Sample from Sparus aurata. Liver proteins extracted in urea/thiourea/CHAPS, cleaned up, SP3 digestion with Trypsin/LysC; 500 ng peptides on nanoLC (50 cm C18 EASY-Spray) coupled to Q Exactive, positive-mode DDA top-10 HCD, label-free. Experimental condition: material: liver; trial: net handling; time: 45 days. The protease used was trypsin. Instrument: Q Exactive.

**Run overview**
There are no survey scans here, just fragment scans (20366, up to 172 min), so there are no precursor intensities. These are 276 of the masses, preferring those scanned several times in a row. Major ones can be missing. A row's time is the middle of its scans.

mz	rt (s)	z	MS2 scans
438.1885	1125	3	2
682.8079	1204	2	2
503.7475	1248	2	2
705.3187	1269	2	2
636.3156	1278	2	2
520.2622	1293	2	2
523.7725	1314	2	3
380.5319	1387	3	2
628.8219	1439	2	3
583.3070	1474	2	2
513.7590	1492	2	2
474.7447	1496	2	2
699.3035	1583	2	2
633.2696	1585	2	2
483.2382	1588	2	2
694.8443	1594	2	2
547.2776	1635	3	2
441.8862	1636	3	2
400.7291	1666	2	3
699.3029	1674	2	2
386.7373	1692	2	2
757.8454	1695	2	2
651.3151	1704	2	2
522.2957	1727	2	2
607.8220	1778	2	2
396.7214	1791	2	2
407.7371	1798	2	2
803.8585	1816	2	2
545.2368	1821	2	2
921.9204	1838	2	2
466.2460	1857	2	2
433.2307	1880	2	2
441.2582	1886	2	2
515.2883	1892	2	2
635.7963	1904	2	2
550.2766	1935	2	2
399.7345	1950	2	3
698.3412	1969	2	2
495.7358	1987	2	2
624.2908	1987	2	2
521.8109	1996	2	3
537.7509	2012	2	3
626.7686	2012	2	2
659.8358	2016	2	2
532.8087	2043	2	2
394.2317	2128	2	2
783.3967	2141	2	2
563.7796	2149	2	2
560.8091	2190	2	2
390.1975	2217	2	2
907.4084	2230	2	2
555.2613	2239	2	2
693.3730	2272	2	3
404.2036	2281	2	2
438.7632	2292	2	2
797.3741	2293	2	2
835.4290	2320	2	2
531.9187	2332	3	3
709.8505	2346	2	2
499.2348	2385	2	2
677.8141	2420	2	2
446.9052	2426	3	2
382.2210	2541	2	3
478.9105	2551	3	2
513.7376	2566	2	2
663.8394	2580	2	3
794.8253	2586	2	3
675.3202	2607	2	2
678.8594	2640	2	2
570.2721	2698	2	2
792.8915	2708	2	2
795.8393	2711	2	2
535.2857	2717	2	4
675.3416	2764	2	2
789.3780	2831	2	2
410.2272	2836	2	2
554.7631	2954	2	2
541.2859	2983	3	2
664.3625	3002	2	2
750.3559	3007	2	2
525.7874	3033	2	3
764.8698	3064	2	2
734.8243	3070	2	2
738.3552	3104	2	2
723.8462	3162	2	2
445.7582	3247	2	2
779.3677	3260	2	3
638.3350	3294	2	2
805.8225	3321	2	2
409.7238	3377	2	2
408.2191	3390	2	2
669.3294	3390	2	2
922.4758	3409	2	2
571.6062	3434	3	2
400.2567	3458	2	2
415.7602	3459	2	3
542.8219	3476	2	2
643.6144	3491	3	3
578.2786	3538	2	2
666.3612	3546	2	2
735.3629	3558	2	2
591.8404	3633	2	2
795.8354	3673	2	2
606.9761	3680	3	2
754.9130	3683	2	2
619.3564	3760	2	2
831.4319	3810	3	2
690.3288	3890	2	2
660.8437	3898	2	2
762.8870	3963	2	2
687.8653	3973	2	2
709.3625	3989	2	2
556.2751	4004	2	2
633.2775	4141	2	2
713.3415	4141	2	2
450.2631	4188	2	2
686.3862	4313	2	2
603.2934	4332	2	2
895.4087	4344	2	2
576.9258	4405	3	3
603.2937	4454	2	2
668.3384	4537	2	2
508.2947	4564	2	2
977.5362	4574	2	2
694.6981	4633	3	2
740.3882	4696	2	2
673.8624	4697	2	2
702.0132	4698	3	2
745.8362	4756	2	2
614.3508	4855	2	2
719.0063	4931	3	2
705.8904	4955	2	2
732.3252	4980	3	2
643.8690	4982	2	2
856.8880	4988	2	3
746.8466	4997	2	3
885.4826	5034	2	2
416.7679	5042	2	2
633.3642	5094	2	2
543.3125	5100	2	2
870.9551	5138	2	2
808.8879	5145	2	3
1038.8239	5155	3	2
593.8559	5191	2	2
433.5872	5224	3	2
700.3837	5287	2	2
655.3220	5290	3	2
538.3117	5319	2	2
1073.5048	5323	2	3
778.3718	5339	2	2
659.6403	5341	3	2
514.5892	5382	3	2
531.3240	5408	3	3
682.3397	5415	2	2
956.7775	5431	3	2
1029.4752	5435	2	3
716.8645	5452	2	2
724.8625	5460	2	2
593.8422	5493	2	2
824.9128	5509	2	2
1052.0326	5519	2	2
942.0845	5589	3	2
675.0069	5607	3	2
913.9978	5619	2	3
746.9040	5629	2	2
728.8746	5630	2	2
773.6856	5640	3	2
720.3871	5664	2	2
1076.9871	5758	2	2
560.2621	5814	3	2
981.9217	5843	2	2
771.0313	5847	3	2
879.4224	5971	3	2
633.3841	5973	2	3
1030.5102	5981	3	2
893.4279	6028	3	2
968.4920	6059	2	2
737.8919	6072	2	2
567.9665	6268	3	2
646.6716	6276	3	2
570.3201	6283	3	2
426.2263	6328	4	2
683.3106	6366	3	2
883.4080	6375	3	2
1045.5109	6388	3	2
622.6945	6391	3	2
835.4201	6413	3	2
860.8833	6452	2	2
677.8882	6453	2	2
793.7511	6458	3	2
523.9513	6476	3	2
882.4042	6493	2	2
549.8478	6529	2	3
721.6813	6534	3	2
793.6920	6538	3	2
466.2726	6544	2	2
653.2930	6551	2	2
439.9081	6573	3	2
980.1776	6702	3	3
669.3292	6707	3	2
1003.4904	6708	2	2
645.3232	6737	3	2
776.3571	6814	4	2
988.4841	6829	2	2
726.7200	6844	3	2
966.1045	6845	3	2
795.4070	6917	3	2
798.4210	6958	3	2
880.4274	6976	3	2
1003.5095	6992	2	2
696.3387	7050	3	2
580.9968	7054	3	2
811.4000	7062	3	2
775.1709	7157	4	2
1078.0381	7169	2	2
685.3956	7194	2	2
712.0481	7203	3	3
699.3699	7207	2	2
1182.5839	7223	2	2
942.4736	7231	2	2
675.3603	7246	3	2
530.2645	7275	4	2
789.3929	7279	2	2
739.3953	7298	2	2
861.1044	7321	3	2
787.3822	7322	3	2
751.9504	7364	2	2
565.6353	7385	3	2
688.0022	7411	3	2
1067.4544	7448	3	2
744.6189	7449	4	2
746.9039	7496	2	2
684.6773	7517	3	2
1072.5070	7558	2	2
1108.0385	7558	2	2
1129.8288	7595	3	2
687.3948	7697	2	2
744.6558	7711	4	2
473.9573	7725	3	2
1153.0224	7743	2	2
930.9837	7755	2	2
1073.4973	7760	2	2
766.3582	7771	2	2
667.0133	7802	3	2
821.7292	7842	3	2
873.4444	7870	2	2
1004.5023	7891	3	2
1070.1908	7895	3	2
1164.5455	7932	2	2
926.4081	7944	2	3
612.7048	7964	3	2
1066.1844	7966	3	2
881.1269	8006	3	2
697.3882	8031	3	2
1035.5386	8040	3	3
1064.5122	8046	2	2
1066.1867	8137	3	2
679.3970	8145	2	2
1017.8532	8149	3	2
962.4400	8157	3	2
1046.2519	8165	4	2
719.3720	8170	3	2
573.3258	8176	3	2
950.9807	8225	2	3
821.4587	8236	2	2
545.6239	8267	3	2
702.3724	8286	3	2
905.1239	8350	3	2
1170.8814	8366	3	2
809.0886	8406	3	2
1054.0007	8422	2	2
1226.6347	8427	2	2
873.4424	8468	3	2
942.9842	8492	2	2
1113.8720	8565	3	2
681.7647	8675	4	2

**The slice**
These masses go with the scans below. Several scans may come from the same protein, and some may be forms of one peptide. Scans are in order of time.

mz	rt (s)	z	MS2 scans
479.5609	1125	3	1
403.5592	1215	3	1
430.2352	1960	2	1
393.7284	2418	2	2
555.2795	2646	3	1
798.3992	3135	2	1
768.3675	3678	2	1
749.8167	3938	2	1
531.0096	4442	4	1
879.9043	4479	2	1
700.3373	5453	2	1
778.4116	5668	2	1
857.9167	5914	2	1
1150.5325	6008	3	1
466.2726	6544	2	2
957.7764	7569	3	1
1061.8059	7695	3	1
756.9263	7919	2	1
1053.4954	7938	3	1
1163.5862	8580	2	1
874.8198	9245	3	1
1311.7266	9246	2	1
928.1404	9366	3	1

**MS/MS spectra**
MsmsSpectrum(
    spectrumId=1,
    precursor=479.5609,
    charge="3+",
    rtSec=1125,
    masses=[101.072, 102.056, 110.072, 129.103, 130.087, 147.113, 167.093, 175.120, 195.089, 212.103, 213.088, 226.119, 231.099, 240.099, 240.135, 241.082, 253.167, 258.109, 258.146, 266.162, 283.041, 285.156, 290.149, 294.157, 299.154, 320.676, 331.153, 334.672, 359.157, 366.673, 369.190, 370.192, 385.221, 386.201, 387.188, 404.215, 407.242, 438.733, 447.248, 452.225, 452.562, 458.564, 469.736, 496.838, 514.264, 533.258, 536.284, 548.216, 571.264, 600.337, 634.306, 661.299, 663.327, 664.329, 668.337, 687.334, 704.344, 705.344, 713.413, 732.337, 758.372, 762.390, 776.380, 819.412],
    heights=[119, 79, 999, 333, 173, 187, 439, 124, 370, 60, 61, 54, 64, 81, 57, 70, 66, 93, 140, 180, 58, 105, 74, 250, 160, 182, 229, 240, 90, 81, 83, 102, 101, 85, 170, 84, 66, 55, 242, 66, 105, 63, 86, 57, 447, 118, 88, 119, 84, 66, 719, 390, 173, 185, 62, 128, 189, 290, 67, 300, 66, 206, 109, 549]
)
Candidate sequences: {"IRDEM[+15.9949]AATEQEK": "99%"}
Peaks accounted for: 101.07 (imm(Q)); 102.06 (imm(E)); 129.10 (y1-18); 130.09 (y1-17); 147.11 (y1); 253.17 (b2-17); 258.15 (y2-18); 331.15 (b5^2); 359.16 (int(TEQ)); 366.67 (b6^2); 385.22 (b3); 386.20 (y3-18); 387.19 (y3-17); 404.22 (y3); 514.26 (b4); 533.26 (y4); 548.22 (int(RDEM[+15.9949])); 634.31 (y5); 661.30 (b5); 668.34 (b6-64); 687.33 (y6-18); 704.34 (a6); 705.34 (y6); 732.34 (b6); 758.37 (y7-18); 776.38 (y7)

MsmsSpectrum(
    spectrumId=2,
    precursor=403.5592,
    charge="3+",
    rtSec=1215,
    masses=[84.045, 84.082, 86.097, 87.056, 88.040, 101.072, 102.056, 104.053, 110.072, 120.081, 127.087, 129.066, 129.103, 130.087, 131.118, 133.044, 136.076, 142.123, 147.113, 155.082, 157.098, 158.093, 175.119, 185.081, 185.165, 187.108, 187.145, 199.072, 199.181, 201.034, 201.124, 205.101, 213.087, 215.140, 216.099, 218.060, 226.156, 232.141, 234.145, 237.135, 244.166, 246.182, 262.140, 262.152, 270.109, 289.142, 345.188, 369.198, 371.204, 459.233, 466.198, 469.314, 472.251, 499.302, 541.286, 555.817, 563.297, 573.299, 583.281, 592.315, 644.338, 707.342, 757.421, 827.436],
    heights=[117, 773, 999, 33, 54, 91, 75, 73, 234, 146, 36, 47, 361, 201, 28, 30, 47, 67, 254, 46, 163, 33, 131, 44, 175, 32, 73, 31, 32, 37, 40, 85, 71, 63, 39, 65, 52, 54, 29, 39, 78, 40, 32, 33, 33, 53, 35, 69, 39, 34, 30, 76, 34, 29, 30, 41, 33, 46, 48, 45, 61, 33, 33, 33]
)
Candidate sequences: {"KPDVHVDTAVK": "90%"}
Peaks accounted for: 84.08 (imm(K-17)); 88.04 (imm(D)); 110.07 (imm(H)); 129.10 (y1-18); 130.09 (y1-17); 147.11 (y1); 201.12 (y4-17^2); 226.16 (b2); 246.18 (y2)

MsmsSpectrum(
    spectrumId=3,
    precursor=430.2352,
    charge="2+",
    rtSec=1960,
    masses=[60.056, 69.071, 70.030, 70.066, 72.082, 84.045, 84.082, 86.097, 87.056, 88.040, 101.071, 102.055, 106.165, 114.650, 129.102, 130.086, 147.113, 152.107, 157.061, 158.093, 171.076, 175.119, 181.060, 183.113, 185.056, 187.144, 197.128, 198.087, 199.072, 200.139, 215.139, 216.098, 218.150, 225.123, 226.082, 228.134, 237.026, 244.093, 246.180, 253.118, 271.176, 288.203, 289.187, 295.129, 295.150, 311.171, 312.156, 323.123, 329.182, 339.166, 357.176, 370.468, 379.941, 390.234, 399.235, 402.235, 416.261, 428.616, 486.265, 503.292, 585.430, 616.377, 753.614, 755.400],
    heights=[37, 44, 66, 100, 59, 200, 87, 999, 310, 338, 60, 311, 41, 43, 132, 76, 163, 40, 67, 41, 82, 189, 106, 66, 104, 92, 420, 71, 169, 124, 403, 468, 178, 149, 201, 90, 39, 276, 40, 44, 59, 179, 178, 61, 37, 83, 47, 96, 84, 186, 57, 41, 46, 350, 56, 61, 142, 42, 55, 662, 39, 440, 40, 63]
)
Candidate sequences: {"NELSQLR": "85%"}
Peaks accounted for: 84.05 (imm(E-18)); 86.10 (imm(L/I)); 87.06 (a1); 101.07 (imm(Q)); 102.06 (imm(E)); 158.09 (y1-17); 175.12 (y1); 216.10 (a2); 226.08 (b2-18); 244.09 (b2); 271.18 (y2-17); 288.20 (y2); 329.18 (a3); 339.17 (b3-18); 357.18 (b3); 399.24 (y3-17); 416.26 (y3); 486.27 (y4-17); 503.29 (y4); 616.38 (y5)

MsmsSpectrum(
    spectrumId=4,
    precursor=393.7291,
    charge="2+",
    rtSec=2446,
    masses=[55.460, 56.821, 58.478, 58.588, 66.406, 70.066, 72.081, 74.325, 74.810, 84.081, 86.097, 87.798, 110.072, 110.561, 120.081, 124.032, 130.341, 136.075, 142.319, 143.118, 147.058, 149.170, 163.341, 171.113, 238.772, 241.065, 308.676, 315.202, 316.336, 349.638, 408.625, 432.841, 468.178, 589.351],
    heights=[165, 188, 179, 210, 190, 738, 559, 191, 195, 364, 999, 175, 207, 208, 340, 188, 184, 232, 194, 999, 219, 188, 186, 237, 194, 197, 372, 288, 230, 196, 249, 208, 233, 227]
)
Candidate sequences: {"AVPGFPAK": "70%"}
Peaks accounted for: 70.07 (imm(P)); 72.08 (imm(V)); 84.08 (imm(K-17)); 120.08 (imm(F)); 143.12 (a2); 171.11 (b2); 308.68 (y6^2); 315.20 (y3)

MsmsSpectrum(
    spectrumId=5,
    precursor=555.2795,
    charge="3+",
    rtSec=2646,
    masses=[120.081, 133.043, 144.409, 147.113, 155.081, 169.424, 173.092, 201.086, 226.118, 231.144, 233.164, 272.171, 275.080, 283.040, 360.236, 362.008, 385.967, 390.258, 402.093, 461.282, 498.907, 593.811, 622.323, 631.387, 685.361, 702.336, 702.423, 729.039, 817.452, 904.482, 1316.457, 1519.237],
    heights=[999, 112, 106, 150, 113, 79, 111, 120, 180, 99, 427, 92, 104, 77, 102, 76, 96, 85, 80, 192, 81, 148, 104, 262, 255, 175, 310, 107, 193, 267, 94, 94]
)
Candidate sequences: {"FLC[+57.0215]GGPQSDAGLTGRK": "99%"}
Peaks accounted for: 120.08 (imm(F)); 133.04 (imm(C(cam))); 147.11 (y1); 155.08 (int(GP)); 226.12 (int(PQ)); 231.14 (y4^2); 233.16 (a2); 275.08 (int(C[+57.0215]GG)); 360.24 (y3); 461.28 (y4); 593.81 (y12^2); 622.32 (y13^2); 631.39 (y6); 702.34 (y14^2); 702.42 (y7); 817.45 (y8); 904.48 (y9)

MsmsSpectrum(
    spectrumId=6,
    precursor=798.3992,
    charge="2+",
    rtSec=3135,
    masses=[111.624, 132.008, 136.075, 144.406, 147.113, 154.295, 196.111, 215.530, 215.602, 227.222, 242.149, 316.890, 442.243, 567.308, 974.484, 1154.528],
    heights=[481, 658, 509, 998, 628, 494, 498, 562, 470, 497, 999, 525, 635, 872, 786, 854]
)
Candidate sequences: {"LQSLDQGSAEYGVTK": "90%"}
Peaks accounted for: 136.08 (imm(Y)); 147.11 (y1); 242.15 (b2); 567.31 (y5); 1154.53 (y11)

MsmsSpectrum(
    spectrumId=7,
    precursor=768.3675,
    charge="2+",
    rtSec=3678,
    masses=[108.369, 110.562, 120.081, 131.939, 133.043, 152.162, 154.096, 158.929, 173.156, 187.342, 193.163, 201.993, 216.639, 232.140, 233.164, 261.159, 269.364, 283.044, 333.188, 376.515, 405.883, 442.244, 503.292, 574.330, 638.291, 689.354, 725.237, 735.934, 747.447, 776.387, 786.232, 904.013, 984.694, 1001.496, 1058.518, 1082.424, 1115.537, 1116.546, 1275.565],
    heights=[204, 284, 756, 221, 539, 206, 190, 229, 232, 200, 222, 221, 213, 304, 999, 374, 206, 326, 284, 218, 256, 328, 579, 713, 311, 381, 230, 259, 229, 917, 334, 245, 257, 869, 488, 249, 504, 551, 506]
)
Against scan 5, this peptide measures about 128.10 Da lighter. Shifted by that mass: scan 5's y3 to 232.14 (y2 here), y4 to 333.19 (y3 here), y6 to 503.29 (y5 here), y7 to 574.33 (y6 here), y8 to 689.35 (y7 here).
Candidate sequences: {"FLC[+57.0215]GGPQSDAGLTGR": "99%"}
Peaks accounted for: 120.08 (imm(F)); 133.04 (imm(C(cam))); 232.14 (y2); 233.16 (a2); 261.16 (b2); 333.19 (y3); 503.29 (y5); 574.33 (y6); 638.29 (y13^2); 689.35 (y7); 776.39 (y8); 1001.50 (y10); 1058.52 (y11); 1115.54 (y12); 1116.55 (y12 M+1); 1275.57 (y13)

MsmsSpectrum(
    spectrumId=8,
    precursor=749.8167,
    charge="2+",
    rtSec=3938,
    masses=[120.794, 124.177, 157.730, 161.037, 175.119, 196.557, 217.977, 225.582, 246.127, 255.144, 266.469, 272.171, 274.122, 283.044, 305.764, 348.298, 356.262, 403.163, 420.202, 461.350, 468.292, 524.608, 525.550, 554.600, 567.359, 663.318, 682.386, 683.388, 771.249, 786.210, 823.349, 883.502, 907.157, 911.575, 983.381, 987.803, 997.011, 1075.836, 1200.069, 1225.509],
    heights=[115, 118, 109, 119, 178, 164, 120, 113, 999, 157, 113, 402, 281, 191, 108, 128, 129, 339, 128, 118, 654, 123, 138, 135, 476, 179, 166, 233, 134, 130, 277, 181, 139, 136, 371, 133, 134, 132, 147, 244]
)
Candidate sequences: {"C[+57.0215]IELC[+57.0215]C[+57.0215]GSVGGMR": "99%"}
Peaks accounted for: 175.12 (y1); 246.13 (a2); 274.12 (b2); 403.16 (b3); 420.20 (y4); 663.32 (y7); 823.35 (y8); 983.38 (y9); 1225.51 (y11)

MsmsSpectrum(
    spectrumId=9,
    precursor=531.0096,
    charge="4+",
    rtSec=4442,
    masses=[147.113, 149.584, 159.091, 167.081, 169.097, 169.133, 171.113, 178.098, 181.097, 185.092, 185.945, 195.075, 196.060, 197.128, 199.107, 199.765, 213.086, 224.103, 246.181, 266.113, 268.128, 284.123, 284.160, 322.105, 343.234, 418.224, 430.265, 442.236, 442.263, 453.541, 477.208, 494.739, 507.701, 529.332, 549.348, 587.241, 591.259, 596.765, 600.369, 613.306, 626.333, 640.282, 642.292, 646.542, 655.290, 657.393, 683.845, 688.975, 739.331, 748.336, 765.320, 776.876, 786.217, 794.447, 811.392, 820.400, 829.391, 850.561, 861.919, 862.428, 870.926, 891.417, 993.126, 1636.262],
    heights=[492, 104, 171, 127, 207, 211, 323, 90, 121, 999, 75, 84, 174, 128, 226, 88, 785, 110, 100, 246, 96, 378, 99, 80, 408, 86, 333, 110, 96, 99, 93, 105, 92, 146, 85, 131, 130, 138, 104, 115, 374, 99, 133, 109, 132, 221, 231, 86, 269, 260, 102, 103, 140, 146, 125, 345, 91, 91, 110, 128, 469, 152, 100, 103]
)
Candidate sequences: {"DPAPTSWDWRDHGAVSPVK": "99%"}
Peaks accounted for: 147.11 (y1); 159.09 (imm(W)); 169.10 (int(PA)); 169.13 (int(PV-28)); 171.11 (int(AV)); 181.10 (int(PT-18)); 185.09 (a2); 195.08 (b2-18); 197.13 (int(PV)); 199.11 (int(PT)); 213.09 (b2); 246.18 (y2); 266.11 (b3-18); 284.12 (b3); 284.16 (int(VSP)); 343.23 (y3); 430.27 (y4); 529.33 (y5); 587.24 (int(PTSWD)); 600.37 (y6); 613.31 (y16^3); 626.33 (y11^2); 657.39 (y7); 683.85 (y12^2); 794.45 (y8); 811.39 (y14-18^2); 820.40 (y14^2); 861.92 (y15-18^2); 862.43 (y15-18^2 M+1); 870.93 (y15^2)

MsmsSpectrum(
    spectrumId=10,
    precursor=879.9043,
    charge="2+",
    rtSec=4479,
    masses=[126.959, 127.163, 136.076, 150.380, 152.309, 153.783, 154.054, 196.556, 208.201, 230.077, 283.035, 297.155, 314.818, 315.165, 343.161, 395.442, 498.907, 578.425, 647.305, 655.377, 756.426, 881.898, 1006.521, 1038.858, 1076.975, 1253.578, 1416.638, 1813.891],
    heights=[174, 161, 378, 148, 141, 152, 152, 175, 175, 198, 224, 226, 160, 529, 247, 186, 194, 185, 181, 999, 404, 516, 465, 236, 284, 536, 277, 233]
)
Candidate sequences: {"GDGLYSC[+57.0215]SYTPNSPLK": "90%"}
Peaks accounted for: 136.08 (imm(Y)); 230.08 (b3); 315.17 (a4); 343.16 (b4); 655.38 (y6); 756.43 (y7); 1006.52 (y9); 1253.58 (y11); 1416.64 (y12)

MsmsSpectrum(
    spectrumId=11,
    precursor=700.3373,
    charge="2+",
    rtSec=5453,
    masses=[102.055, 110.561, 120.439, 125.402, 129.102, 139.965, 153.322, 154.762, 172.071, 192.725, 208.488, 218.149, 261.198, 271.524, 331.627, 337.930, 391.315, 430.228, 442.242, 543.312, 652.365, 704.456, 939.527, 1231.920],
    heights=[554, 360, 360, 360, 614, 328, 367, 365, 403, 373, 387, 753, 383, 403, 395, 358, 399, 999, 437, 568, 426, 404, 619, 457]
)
Candidate sequences: {"NGEC[+57.0215]PWILPDAK": "90%"}
Peaks accounted for: 102.06 (imm(E)); 129.10 (y1-18); 172.07 (b2); 218.15 (y2); 430.23 (y4); 543.31 (y5); 939.53 (y8)

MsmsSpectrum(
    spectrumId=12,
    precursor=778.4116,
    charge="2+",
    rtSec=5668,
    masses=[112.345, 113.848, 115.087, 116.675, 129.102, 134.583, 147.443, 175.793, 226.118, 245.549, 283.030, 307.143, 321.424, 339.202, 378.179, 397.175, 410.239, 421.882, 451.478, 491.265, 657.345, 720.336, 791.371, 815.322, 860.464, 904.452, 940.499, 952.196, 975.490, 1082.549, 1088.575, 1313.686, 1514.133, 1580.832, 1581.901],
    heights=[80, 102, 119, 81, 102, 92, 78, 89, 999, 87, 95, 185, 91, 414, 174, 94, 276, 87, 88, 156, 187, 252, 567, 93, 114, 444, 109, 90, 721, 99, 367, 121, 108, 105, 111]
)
Candidate sequences: {"LEPQIALANDLAC[+57.0215]K": "99%"}
Peaks accounted for: 129.10 (y1-18); 226.12 (int(PQ)); 307.14 (y2); 339.20 (int(PQI)); 378.18 (y3); 410.24 (int(PQIA)); 491.27 (y4); 657.35 (y12^2); 720.34 (y6); 791.37 (y7); 904.45 (y8); 975.49 (y9); 1088.58 (y10); 1313.69 (y12)

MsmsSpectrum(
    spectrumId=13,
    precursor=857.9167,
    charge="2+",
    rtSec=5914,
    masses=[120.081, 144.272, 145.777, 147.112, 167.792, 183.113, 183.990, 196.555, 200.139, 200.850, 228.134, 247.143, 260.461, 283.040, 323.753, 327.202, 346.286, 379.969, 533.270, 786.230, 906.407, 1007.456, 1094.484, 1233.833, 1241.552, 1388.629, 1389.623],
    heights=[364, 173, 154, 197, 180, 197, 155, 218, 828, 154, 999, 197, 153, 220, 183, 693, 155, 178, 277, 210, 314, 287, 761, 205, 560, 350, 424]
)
Candidate sequences: {"NIVFFSTNC[+57.0215]VEGTAR": "99%"}
Peaks accounted for: 120.08 (imm(F)); 200.14 (a2); 228.13 (b2); 247.14 (int(VF)); 327.20 (b3); 533.27 (y5); 906.41 (y8); 1007.46 (y9); 1094.48 (y10); 1241.55 (y11); 1388.63 (y12); 1389.62 (y12 M+1)

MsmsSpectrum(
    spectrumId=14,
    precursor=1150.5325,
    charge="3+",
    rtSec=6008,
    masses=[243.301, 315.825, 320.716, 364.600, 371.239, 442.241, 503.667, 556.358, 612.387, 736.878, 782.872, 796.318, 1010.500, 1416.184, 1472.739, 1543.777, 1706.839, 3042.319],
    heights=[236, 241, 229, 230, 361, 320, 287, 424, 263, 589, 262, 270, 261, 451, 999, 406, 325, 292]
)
Candidate sequences: {"AEGDSC[+57.0215]SLSEFTITGSTYAPQGEVYQDGKPVR": "60%"}
Peaks accounted for: 371.24 (y3); 556.36 (y5); 736.88 (y13^2); 1472.74 (y13); 1543.78 (y14); 1706.84 (y15)

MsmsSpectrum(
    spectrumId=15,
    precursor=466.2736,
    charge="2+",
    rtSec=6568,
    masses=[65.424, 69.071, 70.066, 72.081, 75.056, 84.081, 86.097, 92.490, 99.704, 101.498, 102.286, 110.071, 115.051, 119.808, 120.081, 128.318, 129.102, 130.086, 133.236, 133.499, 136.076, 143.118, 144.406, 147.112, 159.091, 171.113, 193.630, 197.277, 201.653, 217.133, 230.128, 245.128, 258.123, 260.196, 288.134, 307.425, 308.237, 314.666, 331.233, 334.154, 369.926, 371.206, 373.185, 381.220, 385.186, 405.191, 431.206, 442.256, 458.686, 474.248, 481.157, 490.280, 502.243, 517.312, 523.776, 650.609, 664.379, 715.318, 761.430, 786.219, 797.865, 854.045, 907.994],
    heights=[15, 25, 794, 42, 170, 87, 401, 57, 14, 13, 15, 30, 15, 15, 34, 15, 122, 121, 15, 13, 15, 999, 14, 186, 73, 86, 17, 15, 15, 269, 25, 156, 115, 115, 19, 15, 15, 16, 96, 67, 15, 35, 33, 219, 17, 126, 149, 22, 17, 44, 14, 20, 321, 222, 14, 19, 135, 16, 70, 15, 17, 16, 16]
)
Candidate sequences: {"GIPFWAIK": "99%"}
Peaks accounted for: 70.07 (imm(P)); 84.08 (imm(K-17)); 86.10 (imm(L/I)); 120.08 (imm(F)); 129.10 (y1-18); 130.09 (y1-17); 143.12 (a2); 147.11 (y1); 159.09 (imm(W)); 171.11 (b2); 217.13 (int(PF-28)); 230.13 (int(WA-28)); 245.13 (int(PF)); 258.12 (int(WA)); 260.20 (y2); 331.23 (y3); 334.15 (int(FW)); 371.21 (int(WAI)); 381.22 (y6^2); 405.19 (int(FWA)); 431.21 (int(PFW)); 502.24 (int(PFWA)); 517.31 (y4); 664.38 (y5); 761.43 (y6)

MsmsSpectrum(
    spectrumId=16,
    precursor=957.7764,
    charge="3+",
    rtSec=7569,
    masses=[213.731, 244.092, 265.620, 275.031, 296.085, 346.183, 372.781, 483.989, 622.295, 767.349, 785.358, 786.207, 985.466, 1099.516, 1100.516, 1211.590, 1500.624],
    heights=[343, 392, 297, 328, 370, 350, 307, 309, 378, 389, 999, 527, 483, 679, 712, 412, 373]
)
Candidate sequences: {"GDAVTWHLSGMGTETDINSLYFEGNR picked at isotope +1": "90%"}
Peaks accounted for: 244.09 (b3); 346.18 (y3); 622.30 (y5); 767.35 (b7); 785.36 (y6); 985.47 (y8); 1099.52 (y9); 1100.52 (y9 M+1)

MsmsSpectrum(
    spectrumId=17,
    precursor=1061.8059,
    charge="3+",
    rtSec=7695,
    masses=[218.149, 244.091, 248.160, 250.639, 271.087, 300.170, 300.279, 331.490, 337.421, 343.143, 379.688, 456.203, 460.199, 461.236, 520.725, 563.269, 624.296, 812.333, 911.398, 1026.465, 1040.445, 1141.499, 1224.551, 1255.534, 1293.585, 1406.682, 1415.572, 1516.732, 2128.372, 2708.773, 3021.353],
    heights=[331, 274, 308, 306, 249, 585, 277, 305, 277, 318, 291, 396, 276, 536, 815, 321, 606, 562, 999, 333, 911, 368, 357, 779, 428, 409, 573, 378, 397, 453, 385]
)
Candidate sequences: {"C[+57.0215]SQHDALVELASIC[+57.0215]ALC[+57.0215]NDSSLDYNEAK": "90%"}
Peaks accounted for: 218.15 (y2); 244.09 (int(NE)); 456.20 (b8^2); 461.24 (y4); 520.73 (b9^2); 624.30 (y5); 812.33 (b7); 911.40 (b8); 1026.47 (y9); 1040.45 (b9); 1141.50 (y10); 1224.55 (b11); 1255.53 (y11); 1293.59 (b12-18); 1406.68 (b13-18); 1415.57 (y12)

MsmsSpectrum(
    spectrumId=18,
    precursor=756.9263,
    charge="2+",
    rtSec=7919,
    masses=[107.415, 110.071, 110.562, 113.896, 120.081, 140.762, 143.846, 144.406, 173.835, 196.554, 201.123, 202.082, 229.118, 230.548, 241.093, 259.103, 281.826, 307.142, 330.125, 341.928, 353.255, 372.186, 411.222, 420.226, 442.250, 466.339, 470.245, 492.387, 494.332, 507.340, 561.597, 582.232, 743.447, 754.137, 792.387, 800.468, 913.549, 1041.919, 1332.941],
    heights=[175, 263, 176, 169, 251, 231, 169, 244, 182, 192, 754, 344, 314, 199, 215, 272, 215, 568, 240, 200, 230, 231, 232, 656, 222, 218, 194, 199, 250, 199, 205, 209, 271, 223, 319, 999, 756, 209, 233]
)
Candidate sequences: {"DINSGLIGPLIIC[+57.0215]K": "90%"}
Peaks accounted for: 201.12 (a2); 229.12 (b2); 241.09 (int(NSG-18)); 259.10 (int(NSG)); 307.14 (y2); 372.19 (int(INSG)); 420.23 (y3); 743.45 (y6); 800.47 (y7); 913.55 (y8)

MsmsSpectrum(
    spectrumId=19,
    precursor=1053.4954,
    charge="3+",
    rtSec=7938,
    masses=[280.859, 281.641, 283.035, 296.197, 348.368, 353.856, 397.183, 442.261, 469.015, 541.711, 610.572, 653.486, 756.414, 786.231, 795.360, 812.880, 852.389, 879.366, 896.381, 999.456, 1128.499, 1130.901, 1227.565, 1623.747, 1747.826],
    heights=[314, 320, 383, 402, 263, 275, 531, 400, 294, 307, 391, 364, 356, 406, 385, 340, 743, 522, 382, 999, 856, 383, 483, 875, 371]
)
Candidate sequences: none found

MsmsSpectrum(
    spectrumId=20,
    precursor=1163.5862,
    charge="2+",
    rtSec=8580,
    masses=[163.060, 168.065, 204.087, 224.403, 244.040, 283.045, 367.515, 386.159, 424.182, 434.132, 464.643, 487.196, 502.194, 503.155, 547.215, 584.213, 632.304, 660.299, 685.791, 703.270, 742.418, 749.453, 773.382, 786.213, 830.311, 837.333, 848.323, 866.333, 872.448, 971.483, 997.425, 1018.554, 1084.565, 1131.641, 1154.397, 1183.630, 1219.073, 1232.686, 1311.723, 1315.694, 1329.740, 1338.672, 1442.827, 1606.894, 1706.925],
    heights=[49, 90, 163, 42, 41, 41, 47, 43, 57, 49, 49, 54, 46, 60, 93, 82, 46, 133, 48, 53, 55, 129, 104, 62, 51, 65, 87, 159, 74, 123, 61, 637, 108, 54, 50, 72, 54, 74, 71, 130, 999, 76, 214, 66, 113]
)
Candidate sequences: {"DGTC[+57.0215]SVTYLPTLPGDYNILVK": "90%"}
Peaks accounted for: 434.13 (b4); 503.16 (b5-18); 547.22 (int(PGDYN)); 660.30 (int(PGDYNI)); 703.27 (b7-18); 749.45 (y6); 866.33 (b8-18); 997.43 (b9); 1018.55 (y9); 1131.64 (y10); 1232.69 (y11); 1311.72 (y12-18); 1329.74 (y12); 1442.83 (y13); 1706.93 (y15)

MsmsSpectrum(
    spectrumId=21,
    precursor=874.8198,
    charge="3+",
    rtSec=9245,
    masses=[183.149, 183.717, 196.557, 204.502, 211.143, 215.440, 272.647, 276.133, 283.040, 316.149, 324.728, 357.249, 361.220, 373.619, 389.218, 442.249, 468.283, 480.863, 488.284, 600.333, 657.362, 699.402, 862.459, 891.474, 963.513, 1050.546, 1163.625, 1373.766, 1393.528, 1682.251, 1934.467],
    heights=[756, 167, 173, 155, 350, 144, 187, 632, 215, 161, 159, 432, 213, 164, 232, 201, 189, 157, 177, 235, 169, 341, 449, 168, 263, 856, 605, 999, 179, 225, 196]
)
Candidate sequences: {"GAFLVSGIYDLLPILSTYVNEPLK": "90%"}
Peaks accounted for: 183.15 (int(LP-28)); 211.14 (int(LP)); 276.13 (b3); 357.25 (y3); 361.22 (a4); 389.22 (b4); 468.28 (y4-18); 488.28 (b5); 600.33 (y5); 699.40 (y6); 862.46 (y7); 963.51 (y8); 1050.55 (y9); 1163.63 (y10); 1373.77 (y12)

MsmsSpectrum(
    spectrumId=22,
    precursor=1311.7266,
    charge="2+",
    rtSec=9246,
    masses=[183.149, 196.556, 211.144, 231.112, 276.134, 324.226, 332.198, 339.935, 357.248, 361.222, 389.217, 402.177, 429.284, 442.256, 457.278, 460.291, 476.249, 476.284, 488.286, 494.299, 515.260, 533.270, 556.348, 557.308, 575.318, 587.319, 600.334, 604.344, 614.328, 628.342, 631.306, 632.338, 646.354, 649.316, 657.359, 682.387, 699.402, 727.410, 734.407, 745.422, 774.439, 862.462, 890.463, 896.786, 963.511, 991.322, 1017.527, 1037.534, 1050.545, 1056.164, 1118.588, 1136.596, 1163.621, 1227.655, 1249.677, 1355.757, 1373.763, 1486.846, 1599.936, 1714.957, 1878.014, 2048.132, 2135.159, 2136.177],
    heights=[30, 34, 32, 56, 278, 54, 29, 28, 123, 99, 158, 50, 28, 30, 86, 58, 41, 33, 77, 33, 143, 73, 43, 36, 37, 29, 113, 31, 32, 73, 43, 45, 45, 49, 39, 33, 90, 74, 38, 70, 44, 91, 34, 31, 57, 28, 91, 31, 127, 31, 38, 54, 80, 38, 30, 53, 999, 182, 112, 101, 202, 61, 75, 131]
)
The same neutral mass as scan 21, at another charge and at about the same time. Recurring here: that scan's y3, y5, y6, y7, y8, y9, y10 and y12.
Candidate sequences: {"GAFLVSGIYDLLPILSTYVNEPLK": "99%"}
Peaks accounted for: 183.15 (int(LP-28)); 211.14 (int(LP)); 276.13 (b3); 324.23 (int(LLP)); 332.20 (int(AFL)); 357.25 (y3); 361.22 (a4); 389.22 (b4); 460.29 (a5); 488.29 (b5); 557.31 (b6-18); 575.32 (b6); 600.33 (y5); 604.34 (a7); 614.33 (b7-18); 632.34 (b7); 699.40 (y6); 727.41 (b8-18); 745.42 (b8); 862.46 (y7); 963.51 (y8); 1050.55 (y9); 1118.59 (b11-18); 1136.60 (b11); 1163.62 (y10); 1249.68 (b12); 1355.76 (y12-18); 1373.76 (y12); 1486.85 (y13); 1599.94 (y14); 1714.96 (y15); 1878.01 (y16); 2048.13 (y18); 2135.16 (y19); 2136.18 (y19 M+1)

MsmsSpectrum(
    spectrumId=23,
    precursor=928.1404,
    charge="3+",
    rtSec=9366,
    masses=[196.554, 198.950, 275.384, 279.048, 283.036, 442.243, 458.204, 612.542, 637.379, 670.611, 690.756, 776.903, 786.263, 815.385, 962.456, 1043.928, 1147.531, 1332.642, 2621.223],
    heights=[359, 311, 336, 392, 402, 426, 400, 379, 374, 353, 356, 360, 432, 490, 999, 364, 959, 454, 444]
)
Candidate sequences: {"EIAAWLAENGPISVALNAFAMQFYR": "60%"}
Peaks accounted for: 442.24 (int(IAAW)); 815.39 (y6); 962.46 (y7); 1147.53 (y9)

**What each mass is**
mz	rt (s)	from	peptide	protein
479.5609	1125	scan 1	IRDEM[+15.9949]AATEQEK	a variant or close relative of ATP2A2
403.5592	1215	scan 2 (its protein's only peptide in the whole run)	KPDVHVDTAVK	Probable serine/threonine-protein kinase kinX (A0A671Y4C1) (rests on one peptide)
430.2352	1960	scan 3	NELSQLR	RPL35
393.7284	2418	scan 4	AVPGFPAK (uncertain)	FLNB, if the peptide is right
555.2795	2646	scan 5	FLC[+57.0215]GGPQSDAGLTGRK	mat2al
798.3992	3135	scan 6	LQSLDQGSAEYGVTK	ctsf
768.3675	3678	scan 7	FLC[+57.0215]GGPQSDAGLTGR	mat2al
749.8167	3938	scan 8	C[+57.0215]IELC[+57.0215]C[+57.0215]GSVGGMR	ATP1A1
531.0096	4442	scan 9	DPAPTSWDWRDHGAVSPVK	ctsf
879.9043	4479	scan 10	GDGLYSC[+57.0215]SYTPNSPLK	a variant or close relative of FLNB
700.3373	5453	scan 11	NGEC[+57.0215]PWILPDAK	mat2al
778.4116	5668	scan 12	LEPQIALANDLAC[+57.0215]K	PLIN2
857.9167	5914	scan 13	NIVFFSTNC[+57.0215]VEGTAR	ATP1A1
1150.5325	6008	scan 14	AEGDSC[+57.0215]SLSEFTITGSTYAPQGEVYQDGKPVR (uncertain)	a variant or close relative of ATP2A2, if the peptide is right
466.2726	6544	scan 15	GIPFWAIK	ctsf
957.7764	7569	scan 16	GDAVTWHLSGMGTETDINSLYFEGNR picked at isotope +1	Hephaestin (A0A671YT73)
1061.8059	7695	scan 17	C[+57.0215]SQHDALVELASIC[+57.0215]ALC[+57.0215]NDSSLDYNEAK	ATP2A2
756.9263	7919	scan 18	DINSGLIGPLIIC[+57.0215]K	Hephaestin (A0A671YT73)
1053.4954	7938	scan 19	unassigned	-
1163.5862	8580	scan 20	DGTC[+57.0215]SVTYLPTLPGDYNILVK	FLNB
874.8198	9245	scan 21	GAFLVSGIYDLLPILSTYVNEPLK	AFMID
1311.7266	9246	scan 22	GAFLVSGIYDLLPILSTYVNEPLK	AFMID
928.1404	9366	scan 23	EIAAWLAENGPISVALNAFAMQFYR (uncertain)	ctsf, if the peptide is right

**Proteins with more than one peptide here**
- Scans 1 and 17: 2 peptides of Calcium-transporting ATPase (ATP2A2, A0A671UQP5) or of its close relatives. Scan 14 may belong here too.
- Scans 5, 7 and 11: 3 peptides of S-adenosylmethionine synthase (mat2al, A0A671WKB1). These scans cover residues 164-175 and 244-259 of its 389 residues.
- Scans 6, 9 and 15: 3 peptides of Cathepsin F (ctsf, A0A671YBA4). These scans cover residues 210-224, 259-277 and 433-440 of its 474 residues. Scan 23 may belong here too.
- Scans 8 and 13: 2 peptides of Sodium/potassium-transporting ATPase subunit alpha (ATP1A1, A0A671YXN3). These scans cover residues 240-254 and 458-470 of its 1022 residues.
- Scans 10 and 20: 2 peptides of Filamin B (FLNB, A0A671XU40) or of its close relatives. Scan 4 may belong here too.
- Scans 16 and 18: 2 peptides of Hephaestin (CP, A0A671YT73). These scans cover residues 192-205 and 641-666 of its 1095 residues.